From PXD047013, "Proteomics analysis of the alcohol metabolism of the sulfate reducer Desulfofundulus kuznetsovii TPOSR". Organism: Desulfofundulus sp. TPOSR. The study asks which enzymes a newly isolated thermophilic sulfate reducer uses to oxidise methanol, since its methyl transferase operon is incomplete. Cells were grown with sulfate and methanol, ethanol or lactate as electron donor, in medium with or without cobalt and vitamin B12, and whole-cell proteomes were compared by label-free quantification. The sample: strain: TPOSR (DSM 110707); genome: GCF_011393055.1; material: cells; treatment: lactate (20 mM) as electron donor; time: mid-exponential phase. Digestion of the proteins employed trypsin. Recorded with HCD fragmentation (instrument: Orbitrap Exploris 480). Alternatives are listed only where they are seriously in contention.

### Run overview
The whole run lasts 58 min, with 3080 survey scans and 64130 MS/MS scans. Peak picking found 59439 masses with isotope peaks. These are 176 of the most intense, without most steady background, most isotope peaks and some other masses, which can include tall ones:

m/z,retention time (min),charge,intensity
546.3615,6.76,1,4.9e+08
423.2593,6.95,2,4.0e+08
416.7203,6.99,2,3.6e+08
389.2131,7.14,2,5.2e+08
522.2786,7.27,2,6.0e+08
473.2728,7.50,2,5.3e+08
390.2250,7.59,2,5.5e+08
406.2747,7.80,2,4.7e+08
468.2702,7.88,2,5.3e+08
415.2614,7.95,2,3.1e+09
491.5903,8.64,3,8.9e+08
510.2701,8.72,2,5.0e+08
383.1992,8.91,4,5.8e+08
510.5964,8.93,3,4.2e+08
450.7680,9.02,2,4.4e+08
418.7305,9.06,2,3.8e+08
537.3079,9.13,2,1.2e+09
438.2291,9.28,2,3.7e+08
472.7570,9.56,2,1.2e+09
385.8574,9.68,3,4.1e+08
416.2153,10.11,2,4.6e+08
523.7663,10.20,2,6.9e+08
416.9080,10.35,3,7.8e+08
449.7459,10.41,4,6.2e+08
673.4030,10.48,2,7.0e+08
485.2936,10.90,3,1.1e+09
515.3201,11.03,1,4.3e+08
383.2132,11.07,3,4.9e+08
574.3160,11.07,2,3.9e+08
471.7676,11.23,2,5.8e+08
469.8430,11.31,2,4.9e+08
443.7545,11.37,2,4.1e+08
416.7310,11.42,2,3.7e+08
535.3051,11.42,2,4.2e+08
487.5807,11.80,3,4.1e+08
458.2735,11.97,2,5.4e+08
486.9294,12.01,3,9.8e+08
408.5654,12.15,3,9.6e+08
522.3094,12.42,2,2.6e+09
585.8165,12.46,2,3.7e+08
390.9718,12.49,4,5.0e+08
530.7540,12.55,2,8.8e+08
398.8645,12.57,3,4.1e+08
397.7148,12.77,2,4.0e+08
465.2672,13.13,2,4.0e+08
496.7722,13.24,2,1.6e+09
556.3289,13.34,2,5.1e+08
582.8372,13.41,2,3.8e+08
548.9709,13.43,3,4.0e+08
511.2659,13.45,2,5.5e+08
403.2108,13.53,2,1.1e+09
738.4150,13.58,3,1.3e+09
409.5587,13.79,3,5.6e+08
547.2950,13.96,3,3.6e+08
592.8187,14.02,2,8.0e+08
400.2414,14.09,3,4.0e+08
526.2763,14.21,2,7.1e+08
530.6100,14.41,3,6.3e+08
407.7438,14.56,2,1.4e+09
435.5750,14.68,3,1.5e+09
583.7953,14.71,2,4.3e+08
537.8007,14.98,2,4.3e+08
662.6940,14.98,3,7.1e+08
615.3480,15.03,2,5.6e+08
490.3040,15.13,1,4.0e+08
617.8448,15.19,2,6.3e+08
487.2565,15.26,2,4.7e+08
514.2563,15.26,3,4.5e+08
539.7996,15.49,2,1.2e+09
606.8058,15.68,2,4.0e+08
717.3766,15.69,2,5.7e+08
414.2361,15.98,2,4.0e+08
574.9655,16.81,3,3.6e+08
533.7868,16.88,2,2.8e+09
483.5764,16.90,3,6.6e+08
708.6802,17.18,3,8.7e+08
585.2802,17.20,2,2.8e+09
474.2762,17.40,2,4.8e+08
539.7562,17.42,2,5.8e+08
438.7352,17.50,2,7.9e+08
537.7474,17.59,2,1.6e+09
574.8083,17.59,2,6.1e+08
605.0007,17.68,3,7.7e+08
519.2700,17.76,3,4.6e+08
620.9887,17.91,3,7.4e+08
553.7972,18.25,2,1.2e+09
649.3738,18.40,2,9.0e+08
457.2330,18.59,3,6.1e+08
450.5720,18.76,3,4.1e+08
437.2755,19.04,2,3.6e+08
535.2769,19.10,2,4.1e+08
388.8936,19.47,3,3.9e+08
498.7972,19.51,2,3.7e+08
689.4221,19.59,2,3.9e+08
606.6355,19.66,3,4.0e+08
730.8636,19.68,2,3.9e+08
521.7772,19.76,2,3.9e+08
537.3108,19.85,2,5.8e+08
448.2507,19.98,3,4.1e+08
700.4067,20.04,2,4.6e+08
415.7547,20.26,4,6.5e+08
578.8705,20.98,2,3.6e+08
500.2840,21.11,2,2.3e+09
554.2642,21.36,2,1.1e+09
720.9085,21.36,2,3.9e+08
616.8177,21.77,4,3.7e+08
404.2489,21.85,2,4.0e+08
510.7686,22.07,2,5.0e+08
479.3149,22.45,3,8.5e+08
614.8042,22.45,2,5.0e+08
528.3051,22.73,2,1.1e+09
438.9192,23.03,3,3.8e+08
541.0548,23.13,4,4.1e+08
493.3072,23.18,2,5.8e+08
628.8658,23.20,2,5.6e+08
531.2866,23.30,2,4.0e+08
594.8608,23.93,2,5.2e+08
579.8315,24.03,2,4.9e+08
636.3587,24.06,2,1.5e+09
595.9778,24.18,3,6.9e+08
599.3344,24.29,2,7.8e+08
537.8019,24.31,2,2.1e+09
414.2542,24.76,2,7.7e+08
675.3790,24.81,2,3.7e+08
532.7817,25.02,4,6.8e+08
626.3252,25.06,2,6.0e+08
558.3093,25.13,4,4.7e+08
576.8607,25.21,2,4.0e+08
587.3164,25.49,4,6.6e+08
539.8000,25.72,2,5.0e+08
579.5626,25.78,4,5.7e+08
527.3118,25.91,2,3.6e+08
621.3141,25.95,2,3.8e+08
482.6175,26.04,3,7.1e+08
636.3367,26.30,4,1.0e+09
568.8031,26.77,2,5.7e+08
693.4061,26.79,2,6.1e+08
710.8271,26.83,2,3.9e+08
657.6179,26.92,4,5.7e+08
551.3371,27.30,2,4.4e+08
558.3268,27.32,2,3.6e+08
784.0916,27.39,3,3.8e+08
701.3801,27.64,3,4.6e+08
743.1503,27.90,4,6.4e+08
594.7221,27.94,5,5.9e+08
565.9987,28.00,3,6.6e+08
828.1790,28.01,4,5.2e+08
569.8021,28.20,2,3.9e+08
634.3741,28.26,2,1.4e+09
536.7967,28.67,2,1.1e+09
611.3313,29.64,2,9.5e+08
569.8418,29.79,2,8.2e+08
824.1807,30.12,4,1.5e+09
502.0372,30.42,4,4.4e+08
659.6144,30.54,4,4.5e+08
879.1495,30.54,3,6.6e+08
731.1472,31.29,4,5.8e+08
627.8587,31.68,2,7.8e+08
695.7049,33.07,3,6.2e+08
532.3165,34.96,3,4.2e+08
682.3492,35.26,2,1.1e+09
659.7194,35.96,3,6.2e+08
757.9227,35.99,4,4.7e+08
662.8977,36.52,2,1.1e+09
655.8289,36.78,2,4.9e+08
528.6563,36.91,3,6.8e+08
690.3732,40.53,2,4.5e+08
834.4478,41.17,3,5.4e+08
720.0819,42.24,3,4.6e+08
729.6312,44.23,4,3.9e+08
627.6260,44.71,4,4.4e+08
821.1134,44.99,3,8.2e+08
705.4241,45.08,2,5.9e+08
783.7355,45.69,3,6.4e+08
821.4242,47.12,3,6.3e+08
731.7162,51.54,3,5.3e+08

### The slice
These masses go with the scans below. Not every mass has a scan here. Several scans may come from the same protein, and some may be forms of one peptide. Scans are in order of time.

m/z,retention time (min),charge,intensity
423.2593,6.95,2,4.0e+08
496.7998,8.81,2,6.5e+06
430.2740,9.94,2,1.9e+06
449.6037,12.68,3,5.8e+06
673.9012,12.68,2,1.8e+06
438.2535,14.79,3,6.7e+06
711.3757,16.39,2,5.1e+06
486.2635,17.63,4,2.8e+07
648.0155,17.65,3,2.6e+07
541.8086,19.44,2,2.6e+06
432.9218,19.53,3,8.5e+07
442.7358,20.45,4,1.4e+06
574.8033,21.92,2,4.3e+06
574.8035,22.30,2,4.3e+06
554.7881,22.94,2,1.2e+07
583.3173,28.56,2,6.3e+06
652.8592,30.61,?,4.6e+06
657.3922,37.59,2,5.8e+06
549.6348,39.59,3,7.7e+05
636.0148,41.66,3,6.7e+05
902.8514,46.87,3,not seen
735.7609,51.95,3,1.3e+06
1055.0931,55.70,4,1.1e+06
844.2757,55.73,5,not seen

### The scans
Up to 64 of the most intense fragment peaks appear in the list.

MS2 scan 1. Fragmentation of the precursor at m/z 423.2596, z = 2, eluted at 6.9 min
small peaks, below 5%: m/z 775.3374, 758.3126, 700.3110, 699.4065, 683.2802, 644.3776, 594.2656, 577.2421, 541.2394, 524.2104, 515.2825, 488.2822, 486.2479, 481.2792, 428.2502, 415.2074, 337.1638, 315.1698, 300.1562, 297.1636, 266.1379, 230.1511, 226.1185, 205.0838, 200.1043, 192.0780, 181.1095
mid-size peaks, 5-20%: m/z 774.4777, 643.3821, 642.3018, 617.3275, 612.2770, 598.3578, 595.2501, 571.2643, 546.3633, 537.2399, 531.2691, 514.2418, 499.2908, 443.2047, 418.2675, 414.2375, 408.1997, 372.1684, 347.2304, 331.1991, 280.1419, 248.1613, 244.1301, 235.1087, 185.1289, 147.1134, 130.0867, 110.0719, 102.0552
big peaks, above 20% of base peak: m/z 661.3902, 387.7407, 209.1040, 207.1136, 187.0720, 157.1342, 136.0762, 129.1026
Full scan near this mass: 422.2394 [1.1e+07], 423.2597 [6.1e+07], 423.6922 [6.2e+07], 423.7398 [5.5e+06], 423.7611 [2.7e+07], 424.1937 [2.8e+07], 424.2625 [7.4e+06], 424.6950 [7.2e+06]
Best candidate: AIDKAVTK
Confidence in the match: high
Annotation: y1 at 147.1134, y2 at 248.1613, y3 at 347.2304, y4 at 418.2675, y5 at 546.3633, y6 at 661.3902, y6++ at 331.1991, y7 at 774.4777, y7++ at 387.7407, b2 at 185.1289, b3 at 300.1562, b4 at 428.2502, b5 at 499.2908, b6 at 598.3578, b7 at 699.4065, y1-H2O at 129.1026, y1-NH3 at 130.0867, y2-H2O at 230.1511, y6-H2O at 643.3821, b5-H2O at 481.2792, a2 at 157.1342, int DK at 244.1301, int DKA at 315.1698, int DKAV at 414.2375

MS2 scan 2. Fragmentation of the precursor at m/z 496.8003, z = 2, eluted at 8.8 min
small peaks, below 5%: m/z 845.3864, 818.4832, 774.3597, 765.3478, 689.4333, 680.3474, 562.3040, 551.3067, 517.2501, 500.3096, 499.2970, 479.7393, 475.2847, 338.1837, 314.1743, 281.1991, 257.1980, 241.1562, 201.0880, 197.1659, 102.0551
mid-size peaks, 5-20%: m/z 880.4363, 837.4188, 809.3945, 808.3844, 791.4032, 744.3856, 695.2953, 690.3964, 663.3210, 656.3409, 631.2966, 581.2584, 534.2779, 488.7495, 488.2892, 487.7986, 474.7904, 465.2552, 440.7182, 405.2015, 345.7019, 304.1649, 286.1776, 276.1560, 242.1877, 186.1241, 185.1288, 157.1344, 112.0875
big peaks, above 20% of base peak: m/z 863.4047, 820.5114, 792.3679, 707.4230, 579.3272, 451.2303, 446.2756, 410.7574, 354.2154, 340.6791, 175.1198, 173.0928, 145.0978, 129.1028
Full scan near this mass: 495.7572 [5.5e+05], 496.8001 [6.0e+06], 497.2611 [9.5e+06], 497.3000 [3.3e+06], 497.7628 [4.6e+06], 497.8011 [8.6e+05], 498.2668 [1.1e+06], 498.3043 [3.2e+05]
Best candidate: TAIKKFER
Confidence in the match: high
Annotation: y1 at 175.1198, y2 at 304.1649, y3 at 451.2303, y4 at 579.3272, y5 at 707.4230, y5++ at 354.2154, y6 at 820.5114, y6++ at 410.7574, y7++ at 446.2756, b2 at 173.0928, b3 at 286.1776, b6 at 689.4333, b7 at 818.4832, y4-NH3 at 562.3040, y5-NH3 at 690.3964, y5-NH3++ at 345.7019, a2 at 145.0978, p-H2O++ at 487.7986, p-NH3++ at 488.2892, int AI-CO at 157.1344, int AI at 185.1288, int IK at 242.1877, int KK at 257.1980, E immonium at 102.0551, R-NH3 immonium at 112.0875

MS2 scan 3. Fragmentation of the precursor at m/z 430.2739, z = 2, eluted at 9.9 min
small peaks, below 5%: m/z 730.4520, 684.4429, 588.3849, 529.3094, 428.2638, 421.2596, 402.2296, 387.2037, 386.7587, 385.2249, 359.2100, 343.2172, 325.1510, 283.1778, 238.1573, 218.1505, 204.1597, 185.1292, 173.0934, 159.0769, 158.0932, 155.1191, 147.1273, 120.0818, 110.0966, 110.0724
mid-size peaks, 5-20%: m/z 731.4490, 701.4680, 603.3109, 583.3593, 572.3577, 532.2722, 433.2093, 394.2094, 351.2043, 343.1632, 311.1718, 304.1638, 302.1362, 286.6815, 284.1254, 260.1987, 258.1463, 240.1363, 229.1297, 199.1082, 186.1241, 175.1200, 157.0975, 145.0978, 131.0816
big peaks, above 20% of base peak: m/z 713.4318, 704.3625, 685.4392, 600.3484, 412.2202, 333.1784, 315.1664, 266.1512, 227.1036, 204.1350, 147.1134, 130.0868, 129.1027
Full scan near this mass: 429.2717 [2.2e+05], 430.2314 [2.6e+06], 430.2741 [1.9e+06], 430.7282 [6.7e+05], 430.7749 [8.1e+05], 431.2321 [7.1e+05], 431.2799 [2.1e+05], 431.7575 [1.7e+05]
Best candidate: SALRTAIK
Confidence in the match: high
Annotation: y1 at 147.1134, y2 at 260.1987, y5 at 588.3849, y6 at 701.4680, y7++ at 386.7587, b2 at 159.0769, b4 at 428.2638, b5 at 529.3094, b6 at 600.3484, b7 at 713.4318, y1-H2O at 129.1027, y1-NH3 at 130.0868, y6-NH3 at 684.4429, a2 at 131.0816, a6 at 572.3577, a7 at 685.4392

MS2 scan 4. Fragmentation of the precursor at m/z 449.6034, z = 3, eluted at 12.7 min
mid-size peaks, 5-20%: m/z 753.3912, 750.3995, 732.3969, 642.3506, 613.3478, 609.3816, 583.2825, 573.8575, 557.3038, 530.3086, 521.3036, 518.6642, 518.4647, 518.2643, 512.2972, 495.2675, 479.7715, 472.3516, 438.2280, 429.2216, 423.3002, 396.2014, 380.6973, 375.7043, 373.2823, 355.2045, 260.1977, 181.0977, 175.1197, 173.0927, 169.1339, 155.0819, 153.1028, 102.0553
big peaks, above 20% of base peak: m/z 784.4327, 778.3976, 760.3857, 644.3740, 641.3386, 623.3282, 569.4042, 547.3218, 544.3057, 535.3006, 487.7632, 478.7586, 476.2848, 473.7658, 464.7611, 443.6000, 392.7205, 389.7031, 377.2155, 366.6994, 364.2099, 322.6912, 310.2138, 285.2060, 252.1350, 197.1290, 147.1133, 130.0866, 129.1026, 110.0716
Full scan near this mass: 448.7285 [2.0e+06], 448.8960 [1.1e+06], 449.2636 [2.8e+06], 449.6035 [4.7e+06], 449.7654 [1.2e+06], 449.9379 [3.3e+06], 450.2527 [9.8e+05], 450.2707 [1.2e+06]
Best candidate: EAGRVQHPVLLK
Confidence in the match: high
Annotation: y1 at 147.1133, y2 at 260.1977, y3 at 373.2823, y4 at 472.3516, y5 at 569.4042, y5++ at 285.2060, y10++ at 573.8575, y11++ at 609.3816, b6 at 641.3386, b7 at 778.3976, b7++ at 389.7031, b8++ at 438.2280, b9++ at 487.7632, b10++ at 544.3057, y1-H2O at 129.1026, y1-NH3 at 130.0866, b4-H2O at 396.2014, b5-H2O at 495.2675, b6-H2O at 623.3282, b7-H2O at 760.3857, b7-H2O++ at 380.6973, b8-H2O++ at 429.2216, b9-H2O++ at 478.7586, b10-H2O++ at 535.3006, a1 at 102.0553, a2 at 173.0927, a6 at 613.3478, a7 at 750.3995, p-H2O+++ at 443.6000, int PV-CO at 169.1339, int PV at 197.1290, int PVL at 310.2138, int PVLL at 423.3002, H immonium at 110.0716

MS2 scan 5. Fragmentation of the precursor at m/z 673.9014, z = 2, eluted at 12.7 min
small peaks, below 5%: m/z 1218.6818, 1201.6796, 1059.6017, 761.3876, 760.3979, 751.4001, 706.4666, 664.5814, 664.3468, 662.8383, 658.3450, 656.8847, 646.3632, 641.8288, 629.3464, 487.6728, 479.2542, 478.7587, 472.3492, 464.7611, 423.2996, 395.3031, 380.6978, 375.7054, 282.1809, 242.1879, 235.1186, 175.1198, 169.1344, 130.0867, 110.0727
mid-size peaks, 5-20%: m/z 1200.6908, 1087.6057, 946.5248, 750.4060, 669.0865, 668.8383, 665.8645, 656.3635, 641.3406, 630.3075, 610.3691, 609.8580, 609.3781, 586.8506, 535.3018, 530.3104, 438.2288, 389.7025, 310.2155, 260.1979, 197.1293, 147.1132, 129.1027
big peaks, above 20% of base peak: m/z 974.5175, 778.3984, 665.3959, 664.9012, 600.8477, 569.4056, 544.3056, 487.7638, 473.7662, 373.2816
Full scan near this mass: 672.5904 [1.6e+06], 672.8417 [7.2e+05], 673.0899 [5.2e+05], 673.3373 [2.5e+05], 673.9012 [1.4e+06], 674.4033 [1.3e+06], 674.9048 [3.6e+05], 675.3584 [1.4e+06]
Same neutral mass as scan 4, at another charge and at about the same time. Recurring here: that scan's b9++, b10++, y1, y2, y3, y4, y5 and y11++.
Best candidate: EAGRVQHPVLLK
Confidence in the match: high
Annotation: y1 at 147.1132, y2 at 260.1979, y3 at 373.2816, y4 at 472.3492, y5 at 569.4056, y6 at 706.4666, y11++ at 609.3781, b6 at 641.3406, b7 at 778.3984, b7++ at 389.7025, b8++ at 438.2288, b9 at 974.5175, b9++ at 487.7638, b10 at 1087.6057, b10++ at 544.3056, b11 at 1200.6908, b11++ at 600.8477, y1-H2O at 129.1027, y1-NH3 at 130.0867, y2-H2O at 242.1879, b7-H2O++ at 380.6978, b9-H2O++ at 478.7587, b9-NH3++ at 479.2542, b10-H2O++ at 535.3018, a7 at 750.4060, a9 at 946.5248, a10 at 1059.6017, p-H2O++ at 664.9012, int PV-CO at 169.1344, int PV at 197.1293, int HP at 235.1186, int PVL at 310.2155, int PVLL at 423.2996, H immonium at 110.0727

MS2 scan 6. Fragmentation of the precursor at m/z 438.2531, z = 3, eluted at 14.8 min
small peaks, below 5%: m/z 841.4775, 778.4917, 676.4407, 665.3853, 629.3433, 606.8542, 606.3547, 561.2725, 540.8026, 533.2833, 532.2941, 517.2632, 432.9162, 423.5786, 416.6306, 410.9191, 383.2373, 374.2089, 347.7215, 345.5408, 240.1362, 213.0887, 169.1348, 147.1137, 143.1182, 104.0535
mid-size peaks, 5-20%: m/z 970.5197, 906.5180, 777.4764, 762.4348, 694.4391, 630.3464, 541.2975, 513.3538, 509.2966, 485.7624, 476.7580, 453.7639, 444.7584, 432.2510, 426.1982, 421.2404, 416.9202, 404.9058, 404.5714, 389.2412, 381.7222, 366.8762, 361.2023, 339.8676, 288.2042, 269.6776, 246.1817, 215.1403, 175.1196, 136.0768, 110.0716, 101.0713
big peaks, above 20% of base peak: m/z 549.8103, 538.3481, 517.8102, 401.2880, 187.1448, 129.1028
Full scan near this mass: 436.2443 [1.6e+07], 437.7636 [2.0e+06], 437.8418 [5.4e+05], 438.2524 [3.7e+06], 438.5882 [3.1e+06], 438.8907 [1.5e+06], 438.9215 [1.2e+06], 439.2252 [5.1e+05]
Best candidate: TLKEM[Oxidation]GVHILR
Confidence in the match: high
Annotation: y1 at 175.1196, y2 at 288.2042, y3 at 401.2880, y4 at 538.3481, y4++ at 269.6776, y6 at 694.4391, y6++ at 347.7215, y7 at 841.4775, y7++ at 421.2404, y8 at 970.5197, y8++ at 485.7624, y9++ at 549.8103, y9+++ at 366.8762, y10++ at 606.3547, y10+++ at 404.5714, b2 at 215.1403, y7-CH4SO at 777.4764, y7-CH4SO++ at 389.2412, y8-CH4SO at 906.5180, y8-CH4SO++ at 453.7639, y8-H2O++ at 476.7580, y9-CH4SO++ at 517.8102, y9-H2O++ at 540.8026, y9-NH3++ at 541.2975, a2 at 187.1448, p-CH4SO+++ at 416.9202, p-H2O+++ at 432.2510, M immonium at 104.0535, H immonium at 110.0716, y10+++ 13C at 404.9058, y10++ 13C at 606.8542

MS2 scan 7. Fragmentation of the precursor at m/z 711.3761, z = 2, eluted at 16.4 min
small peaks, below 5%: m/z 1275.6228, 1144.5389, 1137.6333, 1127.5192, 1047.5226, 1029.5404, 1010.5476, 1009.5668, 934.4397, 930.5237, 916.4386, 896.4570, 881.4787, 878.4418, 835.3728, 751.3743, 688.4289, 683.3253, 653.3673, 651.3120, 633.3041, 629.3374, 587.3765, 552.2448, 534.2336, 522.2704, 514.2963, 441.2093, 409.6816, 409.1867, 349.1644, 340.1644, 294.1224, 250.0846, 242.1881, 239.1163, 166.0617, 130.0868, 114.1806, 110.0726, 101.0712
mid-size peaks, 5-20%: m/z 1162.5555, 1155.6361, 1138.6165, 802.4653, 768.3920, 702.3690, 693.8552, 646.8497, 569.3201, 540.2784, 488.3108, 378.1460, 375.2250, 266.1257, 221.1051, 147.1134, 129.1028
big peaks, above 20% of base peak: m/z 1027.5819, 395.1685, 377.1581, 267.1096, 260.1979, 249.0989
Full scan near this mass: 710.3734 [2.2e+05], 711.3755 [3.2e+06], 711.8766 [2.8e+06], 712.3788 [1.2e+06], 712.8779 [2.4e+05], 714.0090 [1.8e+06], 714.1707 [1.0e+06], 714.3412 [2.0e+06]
Best candidate: EHQPQNTVIDLK
Confidence in the match: high
Annotation: y1 at 147.1134, y2 at 260.1979, y3 at 375.2250, y4 at 488.3108, y5 at 587.3765, y6 at 688.4289, y7 at 802.4653, y8 at 930.5237, y9 at 1027.5819, y9++ at 514.2963, y10 at 1155.6361, y11++ at 646.8497, b2 at 267.1096, b3 at 395.1685, b7 at 835.3728, b8 at 934.4397, b9 at 1047.5226, b10 at 1162.5555, b11 at 1275.6228, y1-H2O at 129.1028, y1-NH3 at 130.0868, y2-H2O at 242.1881, y9-H2O at 1009.5668, y9-NH3 at 1010.5476, y10-H2O at 1137.6333, y10-NH3 at 1138.6165, y10-H2O++ at 569.3201, b2-H2O at 249.0989, b3-H2O at 377.1581, b3-NH3 at 378.1460, b7-H2O++ at 409.1867, b7-NH3++ at 409.6816, b8-H2O at 916.4386, b10-H2O at 1144.5389, a2 at 239.1163, p-H2O++ at 702.3690, int HQ at 266.1257, int PQN at 340.1644, int PQNT at 441.2093, int PQNTV at 540.2784, int PQNTVI at 653.3673, Q immonium at 101.0712, H immonium at 110.0726

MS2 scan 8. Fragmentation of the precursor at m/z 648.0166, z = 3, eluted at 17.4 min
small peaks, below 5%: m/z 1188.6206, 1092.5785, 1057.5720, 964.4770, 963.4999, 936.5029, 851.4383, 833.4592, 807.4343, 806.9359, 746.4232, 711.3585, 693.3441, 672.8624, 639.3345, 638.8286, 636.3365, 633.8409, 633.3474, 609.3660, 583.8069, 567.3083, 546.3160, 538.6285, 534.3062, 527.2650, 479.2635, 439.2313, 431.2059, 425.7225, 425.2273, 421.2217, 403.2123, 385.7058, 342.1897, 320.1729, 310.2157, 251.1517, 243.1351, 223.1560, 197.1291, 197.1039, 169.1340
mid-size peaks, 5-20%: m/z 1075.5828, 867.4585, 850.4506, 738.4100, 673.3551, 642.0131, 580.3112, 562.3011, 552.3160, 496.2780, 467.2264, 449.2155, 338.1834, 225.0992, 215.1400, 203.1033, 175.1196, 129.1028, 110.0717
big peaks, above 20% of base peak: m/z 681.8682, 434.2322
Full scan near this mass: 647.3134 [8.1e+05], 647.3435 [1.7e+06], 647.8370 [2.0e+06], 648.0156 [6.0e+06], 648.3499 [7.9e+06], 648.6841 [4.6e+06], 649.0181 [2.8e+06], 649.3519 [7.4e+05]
Best candidate: ELSHLPVIADPSHGTGRR
Confidence in the match: high
Annotation: y1 at 175.1196, y5 at 546.3160, y6++ at 342.1897, y7++ at 385.7058, y8 at 867.4585, y8++ at 434.2322, y10++ at 527.2650, y11++ at 583.8069, y12++ at 633.3474, y13++ at 681.8682, y14++ at 738.4100, y15++ at 806.9359, y16++ at 850.4506, y16+++ at 567.3083, b2 at 243.1351, b4 at 467.2264, b5 at 580.3112, b10 at 1075.5828, y8-H2O++ at 425.2273, y8-NH3++ at 425.7225, y9-H2O at 964.4770, y13-H2O++ at 672.8624, y13-NH3++ at 673.3551, b4-H2O at 449.2155, b5-H2O at 562.3011, b10-H2O at 1057.5720, a2 at 215.1400, a4 at 439.2313, a5 at 552.3160, p-H2O+++ at 642.0131, int PV-CO at 169.1340, int SH-CO at 197.1039, int PV at 197.1291, int HL-CO at 223.1560, int SH at 225.0992, int HL at 251.1517, int LPV at 310.2157, int LSH-H2O at 320.1729, int LSH at 338.1834, int PVIAD at 496.2780, H immonium at 110.0717, y15++ 13C at 807.4343

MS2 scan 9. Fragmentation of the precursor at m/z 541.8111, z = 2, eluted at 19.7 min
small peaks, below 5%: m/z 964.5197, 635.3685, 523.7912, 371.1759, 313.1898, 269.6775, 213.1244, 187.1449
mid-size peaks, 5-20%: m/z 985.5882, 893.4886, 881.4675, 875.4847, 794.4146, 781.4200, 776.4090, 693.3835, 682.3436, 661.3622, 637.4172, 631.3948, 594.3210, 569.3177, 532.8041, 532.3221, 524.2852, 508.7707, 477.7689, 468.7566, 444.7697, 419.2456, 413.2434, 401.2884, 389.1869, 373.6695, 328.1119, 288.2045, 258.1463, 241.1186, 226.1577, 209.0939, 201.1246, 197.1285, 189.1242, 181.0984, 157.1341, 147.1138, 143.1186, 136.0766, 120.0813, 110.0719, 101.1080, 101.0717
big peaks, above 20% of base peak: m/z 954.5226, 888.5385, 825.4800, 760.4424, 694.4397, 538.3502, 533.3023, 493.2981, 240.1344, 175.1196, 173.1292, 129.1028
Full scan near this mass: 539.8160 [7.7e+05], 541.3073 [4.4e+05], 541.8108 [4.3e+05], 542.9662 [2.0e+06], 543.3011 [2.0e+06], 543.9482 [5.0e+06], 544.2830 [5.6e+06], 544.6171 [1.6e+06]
Against scan 6, this peptide measures about 230.13 Da lighter. Recurring here: scan 6's y1, y2, y3, y4, y4++ and y6.
Best candidate: KEMGVHILR
Confidence in the match: high
Annotation: y1 at 175.1196, y2 at 288.2045, y3 at 401.2884, y4 at 538.3502, y4++ at 269.6775, y5 at 637.4172, y6 at 694.4397, y7 at 825.4800, y7++ at 413.2434, y8 at 954.5226, y8++ at 477.7689, b2 at 258.1463, b3 at 389.1869, b6 at 682.3436, y8-H2O++ at 468.7566, b2-H2O at 240.1344, b2-NH3 at 241.1186, b3-H2O at 371.1759, a1 at 101.1080, p-H2O++ at 532.8041, p-NH3++ at 533.3023, H immonium at 110.0719

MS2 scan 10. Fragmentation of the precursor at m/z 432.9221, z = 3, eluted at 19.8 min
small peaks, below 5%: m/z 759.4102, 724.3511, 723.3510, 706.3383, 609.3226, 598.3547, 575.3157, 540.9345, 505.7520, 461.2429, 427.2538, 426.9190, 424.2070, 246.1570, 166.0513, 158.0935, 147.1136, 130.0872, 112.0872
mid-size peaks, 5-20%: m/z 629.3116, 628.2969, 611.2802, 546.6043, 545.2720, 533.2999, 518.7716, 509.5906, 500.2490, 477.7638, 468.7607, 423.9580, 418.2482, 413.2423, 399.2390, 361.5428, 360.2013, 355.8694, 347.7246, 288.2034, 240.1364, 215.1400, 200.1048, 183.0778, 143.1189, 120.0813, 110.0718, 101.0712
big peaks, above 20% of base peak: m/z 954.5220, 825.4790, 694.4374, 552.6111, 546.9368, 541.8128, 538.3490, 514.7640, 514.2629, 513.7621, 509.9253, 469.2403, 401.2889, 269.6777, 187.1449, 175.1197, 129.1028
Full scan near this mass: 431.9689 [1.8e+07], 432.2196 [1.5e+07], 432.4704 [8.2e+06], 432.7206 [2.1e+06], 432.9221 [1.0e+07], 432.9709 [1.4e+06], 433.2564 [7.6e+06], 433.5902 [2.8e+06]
Against scan 6, this peptide measures about 15.99 Da lighter. Recurring here: that scan's b2, y1, y2, y3, y4, y4++, y6 and y6++. Moved by the same mass, divided by the ion's charge: scan 6's y7 to 825.4790, y7++ to 413.2423, y8 to 954.5220, y8++ to 477.7638, y9++ to 541.8128.
Best candidate: TLKEMGVHILR
Confidence in the match: high
Annotation: y1 at 175.1197, y2 at 288.2034, y3 at 401.2889, y4 at 538.3490, y4++ at 269.6777, y6 at 694.4374, y6++ at 347.7246, y7 at 825.4790, y7++ at 413.2423, y8 at 954.5220, y8++ at 477.7638, y9++ at 541.8128, y9+++ at 361.5428, y10++ at 598.3547, y10+++ at 399.2390, b2 at 215.1400, b7 at 759.4102, y1-NH3 at 158.0935, y8-H2O++ at 468.7607, y9-NH3++ at 533.2999, a2 at 187.1449, p-H2O+++ at 426.9190, H immonium at 110.0718, R-NH3 immonium at 112.0872, p-H2O+++ 13C at 427.2538

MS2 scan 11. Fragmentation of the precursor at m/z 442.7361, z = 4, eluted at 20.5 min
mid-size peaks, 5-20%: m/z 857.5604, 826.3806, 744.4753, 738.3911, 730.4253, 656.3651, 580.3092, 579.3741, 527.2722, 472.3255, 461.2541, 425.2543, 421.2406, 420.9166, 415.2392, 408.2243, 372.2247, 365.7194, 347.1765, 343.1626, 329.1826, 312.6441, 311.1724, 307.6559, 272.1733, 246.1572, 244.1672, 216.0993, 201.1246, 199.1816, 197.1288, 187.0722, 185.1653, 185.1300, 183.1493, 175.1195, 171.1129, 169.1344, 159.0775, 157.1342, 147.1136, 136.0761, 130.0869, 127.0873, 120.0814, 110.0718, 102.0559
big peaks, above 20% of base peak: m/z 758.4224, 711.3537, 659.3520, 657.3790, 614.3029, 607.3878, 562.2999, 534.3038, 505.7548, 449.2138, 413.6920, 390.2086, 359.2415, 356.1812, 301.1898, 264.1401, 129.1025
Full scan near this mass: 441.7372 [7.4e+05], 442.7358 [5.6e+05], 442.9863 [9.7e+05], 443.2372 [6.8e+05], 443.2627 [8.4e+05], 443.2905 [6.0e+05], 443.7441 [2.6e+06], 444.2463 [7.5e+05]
Best candidate: unassigned

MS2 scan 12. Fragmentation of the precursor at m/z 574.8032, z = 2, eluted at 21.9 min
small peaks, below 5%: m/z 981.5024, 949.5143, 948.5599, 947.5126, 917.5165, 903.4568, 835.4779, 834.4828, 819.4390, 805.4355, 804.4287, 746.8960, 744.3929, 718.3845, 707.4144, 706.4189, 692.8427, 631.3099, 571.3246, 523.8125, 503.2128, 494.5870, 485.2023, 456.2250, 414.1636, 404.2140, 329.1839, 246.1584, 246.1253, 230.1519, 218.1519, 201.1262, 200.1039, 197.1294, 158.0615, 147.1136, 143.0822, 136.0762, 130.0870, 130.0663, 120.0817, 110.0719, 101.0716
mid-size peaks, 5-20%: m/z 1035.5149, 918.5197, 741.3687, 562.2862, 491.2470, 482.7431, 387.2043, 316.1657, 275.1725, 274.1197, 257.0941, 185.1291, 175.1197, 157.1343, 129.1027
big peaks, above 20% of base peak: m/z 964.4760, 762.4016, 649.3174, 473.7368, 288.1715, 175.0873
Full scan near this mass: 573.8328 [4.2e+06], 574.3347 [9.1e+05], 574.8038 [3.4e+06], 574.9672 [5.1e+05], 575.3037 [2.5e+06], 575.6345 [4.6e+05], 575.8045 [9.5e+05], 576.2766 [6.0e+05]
Best candidate: LTWVSASEGAK
Confidence in the match: high
Annotation: y1 at 147.1136, y2 at 218.1519, y3 at 275.1725, y4 at 404.2140, y5 at 491.2470, y5++ at 246.1253, y6 at 562.2862, y7 at 649.3174, y10 at 1035.5149, y1-H2O at 129.1027, y1-NH3 at 130.0870, y2-NH3 at 201.1262, y7-H2O at 631.3099, b2-H2O at 197.1294, int TWV at 387.2043

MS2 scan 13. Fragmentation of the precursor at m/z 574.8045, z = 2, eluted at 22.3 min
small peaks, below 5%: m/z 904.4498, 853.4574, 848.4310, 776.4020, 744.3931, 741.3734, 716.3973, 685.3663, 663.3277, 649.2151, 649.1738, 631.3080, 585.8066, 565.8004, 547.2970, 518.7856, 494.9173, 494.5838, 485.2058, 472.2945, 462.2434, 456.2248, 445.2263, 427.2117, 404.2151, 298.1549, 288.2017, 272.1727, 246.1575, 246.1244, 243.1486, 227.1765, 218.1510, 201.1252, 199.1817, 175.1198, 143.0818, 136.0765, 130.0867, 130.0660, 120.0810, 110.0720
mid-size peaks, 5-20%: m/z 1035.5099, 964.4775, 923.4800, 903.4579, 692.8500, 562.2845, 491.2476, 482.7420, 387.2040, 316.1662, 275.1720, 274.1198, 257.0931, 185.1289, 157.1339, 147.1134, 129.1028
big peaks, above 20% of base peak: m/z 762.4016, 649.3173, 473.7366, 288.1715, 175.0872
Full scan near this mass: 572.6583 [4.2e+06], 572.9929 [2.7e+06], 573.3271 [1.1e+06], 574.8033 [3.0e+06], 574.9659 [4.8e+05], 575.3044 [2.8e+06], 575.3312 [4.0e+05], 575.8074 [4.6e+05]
Same precursor as scan 12 and at about the same time. Recurring here: that scan's y2, y3, y4, y5, y5++, y6, y7 and y10.
Best candidate: LTWVSASEGAK
Confidence in the match: high
Annotation: y1 at 147.1134, y2 at 218.1510, y3 at 275.1720, y4 at 404.2151, y5 at 491.2476, y5++ at 246.1244, y6 at 562.2845, y7 at 649.3173, y10 at 1035.5099, y1-H2O at 129.1028, y1-NH3 at 130.0867, y2-NH3 at 201.1252, y7-H2O at 631.3080, p-H2O++ at 565.8004, int TWV at 387.2040

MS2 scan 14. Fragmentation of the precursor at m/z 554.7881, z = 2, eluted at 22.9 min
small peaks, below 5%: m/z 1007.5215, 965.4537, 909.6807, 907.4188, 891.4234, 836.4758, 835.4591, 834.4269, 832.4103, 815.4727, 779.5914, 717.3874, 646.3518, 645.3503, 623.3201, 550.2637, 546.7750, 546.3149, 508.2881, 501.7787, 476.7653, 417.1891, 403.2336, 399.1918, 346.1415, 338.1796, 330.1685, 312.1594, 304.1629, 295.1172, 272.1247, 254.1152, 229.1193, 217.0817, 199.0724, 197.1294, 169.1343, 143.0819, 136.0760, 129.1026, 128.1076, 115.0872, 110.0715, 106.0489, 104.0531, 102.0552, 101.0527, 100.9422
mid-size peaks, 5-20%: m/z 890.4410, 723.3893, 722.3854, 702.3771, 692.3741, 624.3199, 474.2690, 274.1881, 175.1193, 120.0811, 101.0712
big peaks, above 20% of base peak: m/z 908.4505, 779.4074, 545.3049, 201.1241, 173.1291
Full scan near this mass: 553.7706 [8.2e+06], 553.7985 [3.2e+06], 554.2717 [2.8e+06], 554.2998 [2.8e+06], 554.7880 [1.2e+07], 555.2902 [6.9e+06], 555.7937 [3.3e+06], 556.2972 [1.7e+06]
Best candidate: LSEAAEAVYR
Confidence in the match: low
Annotation: y1 at 175.1193, y2 at 338.1796, y4 at 508.2881, y7 at 779.4074, y8 at 908.4505, b2 at 201.1241, b3 at 330.1685, y8-H2O at 890.4410, y8-NH3 at 891.4234, b3-H2O at 312.1594, a2 at 173.1291, int AA-CO at 115.0872, int AA at 143.0819, int SE-H2O at 199.0724, int SE at 217.0817, int EAA-H2O at 254.1152, int EAA at 272.1247, E immonium at 102.0552, Y immonium at 136.0760

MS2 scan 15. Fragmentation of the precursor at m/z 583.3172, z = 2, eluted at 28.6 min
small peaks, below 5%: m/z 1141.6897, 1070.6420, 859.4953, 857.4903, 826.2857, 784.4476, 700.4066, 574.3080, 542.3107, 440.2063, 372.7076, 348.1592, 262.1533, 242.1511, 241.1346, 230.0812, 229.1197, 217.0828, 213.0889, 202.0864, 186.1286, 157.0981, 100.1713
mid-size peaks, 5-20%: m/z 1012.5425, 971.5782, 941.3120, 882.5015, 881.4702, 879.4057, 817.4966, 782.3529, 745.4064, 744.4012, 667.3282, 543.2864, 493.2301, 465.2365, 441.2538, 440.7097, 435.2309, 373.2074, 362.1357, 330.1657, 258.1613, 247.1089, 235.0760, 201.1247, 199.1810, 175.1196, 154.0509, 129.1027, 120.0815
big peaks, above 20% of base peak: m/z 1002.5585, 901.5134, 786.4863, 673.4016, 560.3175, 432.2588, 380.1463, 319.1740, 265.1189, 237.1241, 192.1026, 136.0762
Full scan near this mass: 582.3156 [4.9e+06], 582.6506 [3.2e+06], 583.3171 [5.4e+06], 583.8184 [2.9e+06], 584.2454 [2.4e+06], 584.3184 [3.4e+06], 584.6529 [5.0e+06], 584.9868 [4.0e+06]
Best candidate: YTDILQIGSR
Confidence in the match: high
Annotation: y1 at 175.1196, y2 at 262.1533, y3 at 319.1740, y4 at 432.2588, y5 at 560.3175, y6 at 673.4016, y7 at 786.4863, y8 at 901.5134, y9 at 1002.5585, b2 at 265.1189, b3 at 380.1463, b4 at 493.2301, y5-H2O at 542.3107, y5-NH3 at 543.2864, b2-H2O at 247.1089, b3-H2O at 362.1357, a2 at 237.1241, a4 at 465.2365, p-H2O++ at 574.3080, int DI-CO at 201.1247, int TD at 217.0828, int DI at 229.1197, int LQ at 242.1511, int TDI at 330.1657, Y immonium at 136.0762

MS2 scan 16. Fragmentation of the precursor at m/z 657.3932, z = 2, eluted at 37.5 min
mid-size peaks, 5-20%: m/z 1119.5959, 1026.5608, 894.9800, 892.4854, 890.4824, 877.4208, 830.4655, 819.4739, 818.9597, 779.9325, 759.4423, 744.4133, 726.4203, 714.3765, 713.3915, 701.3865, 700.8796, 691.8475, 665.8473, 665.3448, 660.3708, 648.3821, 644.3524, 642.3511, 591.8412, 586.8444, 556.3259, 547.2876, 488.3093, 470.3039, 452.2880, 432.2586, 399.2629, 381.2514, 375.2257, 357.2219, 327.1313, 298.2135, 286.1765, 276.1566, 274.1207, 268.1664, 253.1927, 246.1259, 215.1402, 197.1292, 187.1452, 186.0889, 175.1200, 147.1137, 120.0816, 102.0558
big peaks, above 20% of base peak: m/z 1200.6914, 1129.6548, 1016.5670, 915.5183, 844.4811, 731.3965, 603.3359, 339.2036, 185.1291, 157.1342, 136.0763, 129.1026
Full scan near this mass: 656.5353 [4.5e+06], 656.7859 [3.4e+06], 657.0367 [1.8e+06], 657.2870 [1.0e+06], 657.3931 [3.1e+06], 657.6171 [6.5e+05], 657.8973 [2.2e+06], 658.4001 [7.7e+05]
Best candidate: IALTAIQDLVEK
Confidence in the match: high
Annotation: y1 at 147.1137, y2 at 276.1566, y3 at 375.2257, y4 at 488.3093, y5 at 603.3359, y6 at 731.3965, y7 at 844.4811, y8 at 915.5183, y9 at 1016.5670, y10 at 1129.6548, y11 at 1200.6914, b2 at 185.1291, b3 at 298.2135, b4 at 399.2629, b5 at 470.3039, y1-H2O at 129.1026, y6-H2O at 713.3915, y6-NH3 at 714.3765, y10-H2O++ at 556.3259, y11-H2O++ at 591.8412, b4-H2O at 381.2514, b5-H2O at 452.2880, a2 at 157.1342, p-H2O++ at 648.3821, int LT-CO at 187.1452, int LT-H2O at 197.1292, int LT at 215.1402, int ALT-H2O at 268.1664, int ALT at 286.1765, E immonium at 102.0558

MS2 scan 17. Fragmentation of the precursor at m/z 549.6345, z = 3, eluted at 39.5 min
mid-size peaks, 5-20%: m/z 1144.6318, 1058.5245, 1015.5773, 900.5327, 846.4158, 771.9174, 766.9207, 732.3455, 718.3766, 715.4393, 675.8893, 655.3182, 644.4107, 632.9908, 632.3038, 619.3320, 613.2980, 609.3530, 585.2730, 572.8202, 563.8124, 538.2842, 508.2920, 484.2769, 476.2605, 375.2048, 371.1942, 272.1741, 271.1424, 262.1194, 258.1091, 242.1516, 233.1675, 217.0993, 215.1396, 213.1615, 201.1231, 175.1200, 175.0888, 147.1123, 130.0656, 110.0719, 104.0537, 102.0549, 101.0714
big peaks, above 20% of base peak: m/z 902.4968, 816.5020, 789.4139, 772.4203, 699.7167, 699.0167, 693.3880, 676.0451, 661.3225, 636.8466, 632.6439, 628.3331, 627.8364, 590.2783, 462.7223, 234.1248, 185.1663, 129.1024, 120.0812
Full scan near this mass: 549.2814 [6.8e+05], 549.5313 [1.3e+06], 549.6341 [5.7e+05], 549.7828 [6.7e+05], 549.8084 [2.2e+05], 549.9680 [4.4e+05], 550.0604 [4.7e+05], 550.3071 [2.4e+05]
Best candidate: NFLQELIAKGEQEK
Confidence in the match: high
Annotation: y1 at 147.1123, y5 at 590.2783, y6 at 718.3766, y7 at 789.4139, y8 at 902.4968, y9 at 1015.5773, y9++ at 508.2920, y10 at 1144.6318, y10++ at 572.8202, y11++ at 636.8466, y12++ at 693.3880, y13++ at 766.9207, b2 at 262.1194, b3 at 375.2048, b5 at 632.3038, y1-H2O at 129.1024, y2-NH3++ at 130.0656, y10-H2O++ at 563.8124, y11-H2O++ at 627.8364, y11-NH3++ at 628.3331, a2 at 234.1248, int LQ at 242.1516, int QE at 258.1091, int LQE at 371.1942, int LQEL at 484.2769, Q immonium at 101.0714, E immonium at 102.0549, F immonium at 120.0812

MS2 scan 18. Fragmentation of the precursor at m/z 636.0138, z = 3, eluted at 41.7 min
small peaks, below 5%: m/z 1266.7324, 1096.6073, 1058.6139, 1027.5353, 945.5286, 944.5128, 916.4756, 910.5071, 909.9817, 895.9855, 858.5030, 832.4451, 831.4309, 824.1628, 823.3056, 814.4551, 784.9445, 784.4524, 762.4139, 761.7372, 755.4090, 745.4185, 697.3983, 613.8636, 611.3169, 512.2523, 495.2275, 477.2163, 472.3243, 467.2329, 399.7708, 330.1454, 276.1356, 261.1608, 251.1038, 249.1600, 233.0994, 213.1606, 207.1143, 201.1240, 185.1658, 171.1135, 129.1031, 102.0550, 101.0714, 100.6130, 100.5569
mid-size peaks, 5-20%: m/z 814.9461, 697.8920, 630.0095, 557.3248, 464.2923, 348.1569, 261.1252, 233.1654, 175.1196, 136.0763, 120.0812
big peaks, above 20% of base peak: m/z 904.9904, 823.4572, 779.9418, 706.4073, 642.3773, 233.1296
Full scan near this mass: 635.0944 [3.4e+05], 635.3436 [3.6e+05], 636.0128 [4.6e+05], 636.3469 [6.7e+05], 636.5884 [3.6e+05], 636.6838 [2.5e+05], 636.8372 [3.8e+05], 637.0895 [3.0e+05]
Best candidate: PYSFQGLGEEGLRILAR
Confidence in the match: high
Annotation: y1 at 175.1196, y4 at 472.3243, y7++ at 399.7708, y8++ at 464.2923, y10++ at 557.3248, y11++ at 613.8636, y12++ at 642.3773, y13++ at 706.4073, y14++ at 779.9418, y15++ at 823.4572, y16++ at 904.9904, b2 at 261.1252, b3 at 348.1569, b4 at 495.2275, y10-NH3 at 1096.6073, y12-NH3 at 1266.7324, y13-H2O++ at 697.3983, y13-NH3++ at 697.8920, y15-H2O++ at 814.4551, y15-NH3++ at 814.9461, y16-H2O++ at 895.9855, b3-H2O at 330.1454, b4-H2O at 477.2163, a2 at 233.1296, a4 at 467.2329, p-H2O+++ at 630.0095, int GL at 171.1135, int YS at 251.1038, int FQ at 276.1356, Q immonium at 101.0714, E immonium at 102.0550, F immonium at 120.0812, Y immonium at 136.0763

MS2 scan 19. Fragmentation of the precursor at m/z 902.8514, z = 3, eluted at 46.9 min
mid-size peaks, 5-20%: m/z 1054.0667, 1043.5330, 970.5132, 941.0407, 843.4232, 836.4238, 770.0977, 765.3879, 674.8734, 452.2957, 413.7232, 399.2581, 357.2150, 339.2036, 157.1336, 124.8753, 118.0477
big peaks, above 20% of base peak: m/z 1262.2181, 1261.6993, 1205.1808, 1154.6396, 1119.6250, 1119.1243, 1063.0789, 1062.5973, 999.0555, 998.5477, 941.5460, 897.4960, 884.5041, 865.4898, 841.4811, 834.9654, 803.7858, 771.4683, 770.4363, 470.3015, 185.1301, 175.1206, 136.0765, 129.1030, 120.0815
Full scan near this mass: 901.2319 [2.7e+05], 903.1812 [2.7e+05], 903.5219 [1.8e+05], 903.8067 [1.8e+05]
Against scan 16, this peptide measures about 1392.76 Da heavier. Recurring here: scan 16's b2, b4 and b5.
Best candidate: IALTAIQDLVEKVALAQNGVREAGAR
Confidence in the match: fairly high
Annotation: y1 at 175.1206, y15++ at 770.4363, y16++ at 834.9654, y17++ at 884.5041, y18++ at 941.0407, y19++ at 998.5477, y20++ at 1062.5973, y21++ at 1119.1243, y22++ at 1154.6396, y23++ at 1205.1808, y23+++ at 803.7858, y24++ at 1261.6993, y24+++ at 841.4811, b2 at 185.1301, b4 at 399.2581, b5 at 470.3015, y20-NH3++ at 1054.0667, b5-H2O at 452.2957, a2 at 157.1336, int VEK-H2O at 339.2036, int VEK at 357.2150, y18++ 13C at 941.5460, y19++ 13C at 999.0555, y21++ 13C at 1119.6250

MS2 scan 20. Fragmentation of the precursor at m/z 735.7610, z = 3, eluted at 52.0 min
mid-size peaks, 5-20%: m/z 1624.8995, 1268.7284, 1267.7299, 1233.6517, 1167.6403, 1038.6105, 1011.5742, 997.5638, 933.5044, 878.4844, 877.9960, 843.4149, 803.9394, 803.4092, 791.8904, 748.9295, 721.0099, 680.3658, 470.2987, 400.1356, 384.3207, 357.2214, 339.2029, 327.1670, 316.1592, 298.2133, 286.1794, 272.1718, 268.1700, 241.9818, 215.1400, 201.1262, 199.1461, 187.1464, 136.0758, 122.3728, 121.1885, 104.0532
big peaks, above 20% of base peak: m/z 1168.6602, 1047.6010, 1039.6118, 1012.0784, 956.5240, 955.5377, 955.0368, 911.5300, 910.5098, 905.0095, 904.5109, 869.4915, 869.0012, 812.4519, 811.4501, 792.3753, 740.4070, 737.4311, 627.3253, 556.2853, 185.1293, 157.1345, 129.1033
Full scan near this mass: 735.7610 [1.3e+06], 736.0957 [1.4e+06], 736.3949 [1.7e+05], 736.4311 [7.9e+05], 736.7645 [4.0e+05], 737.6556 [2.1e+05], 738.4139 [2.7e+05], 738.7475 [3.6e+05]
Best candidate: IALTAIQDLVEKVALAQN[Ammonia-loss]GVR
Confidence in the match: low
Alternative assignments: IALTAIQDLVEKVALAQ[Ammonia-loss]NGVR (very low)
Too few site-determining ions to place the modification firmly.
Annotation under the best match: y5 at 556.2853, y6 at 627.3253, y7 at 740.4070, y8 at 811.4501, y9 at 910.5098, b2 at 185.1293, b3 at 298.2133, b5 at 470.2987, b10 at 1038.6105, a2 at 157.1345, int ALT at 286.1794

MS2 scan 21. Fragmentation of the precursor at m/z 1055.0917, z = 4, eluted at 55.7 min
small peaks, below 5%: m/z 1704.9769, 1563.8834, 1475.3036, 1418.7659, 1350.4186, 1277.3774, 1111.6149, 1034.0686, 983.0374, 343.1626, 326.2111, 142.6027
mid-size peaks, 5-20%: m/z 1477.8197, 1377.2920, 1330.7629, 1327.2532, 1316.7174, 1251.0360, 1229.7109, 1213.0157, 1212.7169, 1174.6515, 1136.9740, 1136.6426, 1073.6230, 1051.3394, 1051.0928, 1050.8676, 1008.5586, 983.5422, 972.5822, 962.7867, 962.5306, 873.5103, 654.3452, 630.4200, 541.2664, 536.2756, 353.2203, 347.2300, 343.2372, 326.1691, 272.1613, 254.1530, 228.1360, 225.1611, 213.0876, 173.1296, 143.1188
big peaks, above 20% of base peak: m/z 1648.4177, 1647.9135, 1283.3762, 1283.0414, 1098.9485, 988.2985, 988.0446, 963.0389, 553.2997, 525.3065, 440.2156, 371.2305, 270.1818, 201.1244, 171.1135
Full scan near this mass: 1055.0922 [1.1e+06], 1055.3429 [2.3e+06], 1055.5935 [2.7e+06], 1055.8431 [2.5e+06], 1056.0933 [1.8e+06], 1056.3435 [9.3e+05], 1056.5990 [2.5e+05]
Best candidate: VAVTPDINIPATAAMVQEQVKNRVLEVTGVTVQDVAITVK
Confidence in the match: fairly high
Annotation: y3 at 347.2300, y6 at 630.4200, y8 at 873.5103, y9 at 972.5822, y10 at 1073.6230, y12 at 1229.7109, y13 at 1330.7629, y24++ at 1327.2532, y27++ at 1477.8197, y31++ at 1647.9135, y31+++ at 1098.9485, y32+++ at 1136.6426, y33+++ at 1174.6515, y36+++ at 1283.0414, y37+++ at 1316.7174, b2 at 171.1135, b3 at 270.1818, b4 at 371.2305, b4-H2O at 353.2203, a2 at 143.1188, a4 at 343.2372, int AVT-H2O at 254.1530, int AVT at 272.1613, int DIN at 343.1626, int PDIN at 440.2156, int PDINI at 553.2997, y32+++ 13C at 1136.9740, y36+++ 13C at 1283.3762, y31++ 13C at 1648.4177

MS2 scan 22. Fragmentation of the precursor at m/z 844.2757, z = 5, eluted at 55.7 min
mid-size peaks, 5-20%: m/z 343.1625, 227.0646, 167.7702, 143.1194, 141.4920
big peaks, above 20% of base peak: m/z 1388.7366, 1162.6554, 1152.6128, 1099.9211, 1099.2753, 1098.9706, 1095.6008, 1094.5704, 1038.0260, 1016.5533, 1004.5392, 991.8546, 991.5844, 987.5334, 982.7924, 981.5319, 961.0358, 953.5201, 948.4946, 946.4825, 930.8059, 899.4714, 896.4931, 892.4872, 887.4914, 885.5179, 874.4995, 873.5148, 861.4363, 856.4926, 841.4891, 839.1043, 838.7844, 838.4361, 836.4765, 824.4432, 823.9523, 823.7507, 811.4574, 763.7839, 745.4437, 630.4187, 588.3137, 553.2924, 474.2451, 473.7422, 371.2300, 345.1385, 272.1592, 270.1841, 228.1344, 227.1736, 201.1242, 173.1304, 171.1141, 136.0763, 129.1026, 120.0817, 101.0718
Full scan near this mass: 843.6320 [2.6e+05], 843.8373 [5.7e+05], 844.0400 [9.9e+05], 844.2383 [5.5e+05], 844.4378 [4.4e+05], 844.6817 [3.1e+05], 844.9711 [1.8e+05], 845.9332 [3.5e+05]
Same neutral mass as scan 21, in a different charge state and at about the same time. Recurring here: scan 21's b2, b3, b4, y6 and y8.
Best candidate: VAVTPDINIPATAAMVQEQVKNRVLEVTGVTVQDVAITVK
Confidence in the match: low
Annotation: y6 at 630.4187, y7 at 745.4437, y8 at 873.5148, y16++ at 836.4765, b2 at 171.1141, b3 at 270.1841, b4 at 371.2300, y1-H2O at 129.1026, y8-NH3 at 856.4926, a2 at 143.1194, Q immonium at 101.0718

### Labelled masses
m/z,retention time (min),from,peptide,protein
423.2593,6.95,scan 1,AIDKAVTK,rpsT
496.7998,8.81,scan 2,TAIKKFER,rpsT
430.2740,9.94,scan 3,SALRTAIK,rpsT
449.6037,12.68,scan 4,EAGRVQHPVLLK,3-deoxy-D-arabinoheptulosonate-7-phosphate synthase (A0A1M6HH68)
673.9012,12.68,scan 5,EAGRVQHPVLLK,3-deoxy-D-arabinoheptulosonate-7-phosphate synthase (A0A1M6HH68)
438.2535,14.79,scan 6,TLKEM[Oxidation]GVHILR,3-deoxy-D-arabinoheptulosonate-7-phosphate synthase (A0A1M6HH68)
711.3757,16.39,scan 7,EHQPQNTVIDLK,3-deoxy-D-arabinoheptulosonate-7-phosphate synthase (A0A1M6HH68)
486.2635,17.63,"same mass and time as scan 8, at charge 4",ELSHLPVIADPSHGTGRR,3-deoxy-D-arabinoheptulosonate-7-phosphate synthase (A0A1M6HH68)
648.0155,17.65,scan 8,ELSHLPVIADPSHGTGRR,3-deoxy-D-arabinoheptulosonate-7-phosphate synthase (A0A1M6HH68)
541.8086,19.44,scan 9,KEMGVHILR,3-deoxy-D-arabinoheptulosonate-7-phosphate synthase (A0A1M6HH68)
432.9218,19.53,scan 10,TLKEMGVHILR,3-deoxy-D-arabinoheptulosonate-7-phosphate synthase (A0A1M6HH68)
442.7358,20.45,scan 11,unassigned,-
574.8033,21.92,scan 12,LTWVSASEGAK,Hydrogenase iron-sulfur subunit (A0A6N7ISD5)
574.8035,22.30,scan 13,LTWVSASEGAK,Hydrogenase iron-sulfur subunit (A0A6N7ISD5)
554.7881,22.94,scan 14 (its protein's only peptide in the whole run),LSEAAEAVYR (uncertain),"ATPase AAA-type core domain-containing protein (A0A1M6JGG7), if the peptide is right (rests on one peptide)"
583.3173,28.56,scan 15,YTDILQIGSR,3-deoxy-D-arabinoheptulosonate-7-phosphate synthase (A0A1M6HH68)
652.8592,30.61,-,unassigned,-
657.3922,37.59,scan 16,IALTAIQDLVEK,"Uncharacterized conserved protein YloU, alkaline shock protein (Asp23) family (A0A1M6GLQ6)"
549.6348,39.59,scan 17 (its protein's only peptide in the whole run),NFLQELIAKGEQEK,Polyhydroxyalkanoate synthesis regulator phasin (A0A1M6DNP5) (rests on one peptide)
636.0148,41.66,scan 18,PYSFQGLGEEGLRILAR,3-deoxy-D-arabinoheptulosonate-7-phosphate synthase (A0A1M6HH68)
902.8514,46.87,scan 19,IALTAIQDLVEKVALAQNGVREAGAR,"Uncharacterized conserved protein YloU, alkaline shock protein (Asp23) family (A0A1M6GLQ6)"
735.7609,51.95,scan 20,IALTAIQDLVEKVALAQN[Ammonia-loss]GVR (only a guess),"Uncharacterized conserved protein YloU, alkaline shock protein (Asp23) family (A0A1M6GLQ6), if the peptide is right"
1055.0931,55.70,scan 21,VAVTPDINIPATAAMVQEQVKNRVLEVTGVTVQDVAITVK,"Uncharacterized conserved protein YloU, alkaline shock protein (Asp23) family (A0A1M6GLQ6)"
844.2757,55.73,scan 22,VAVTPDINIPATAAMVQEQVKNRVLEVTGVTVQDVAITVK (uncertain),"Uncharacterized conserved protein YloU, alkaline shock protein (Asp23) family (A0A1M6GLQ6), if the peptide is right"

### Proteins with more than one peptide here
- Scans 1, 2 and 3: 3 peptides of Small ribosomal subunit protein bS20 (rpsT, A0A1M6AC17, Desulfofundulus thermosubterraneus). These scans cover residues 26-37 and 58-65 of its 89 residues.
- Scans 4, 5, 6, 7, 8, 9, 10, 15 and 18: 7 peptides of 3-deoxy-D-arabinoheptulosonate-7-phosphate synthase (SAMN02745219_02015, A0A1M6HH68, Desulfofundulus thermosubterraneus). These scans cover residues 10-21, 51-61, 71-87, 112-121, 131-142 and 195-212 of its 273 residues.
- Scans 16, 19 and 21: 3 peptides of Uncharacterized conserved protein YloU, alkaline shock protein (Asp23) family (SAMN02745219_01778, A0A1M6GLQ6, Desulfofundulus thermosubterraneus). These scans cover residues 88-113 and 127-166 of its 176 residues. Scans 20 and 22 may belong here too.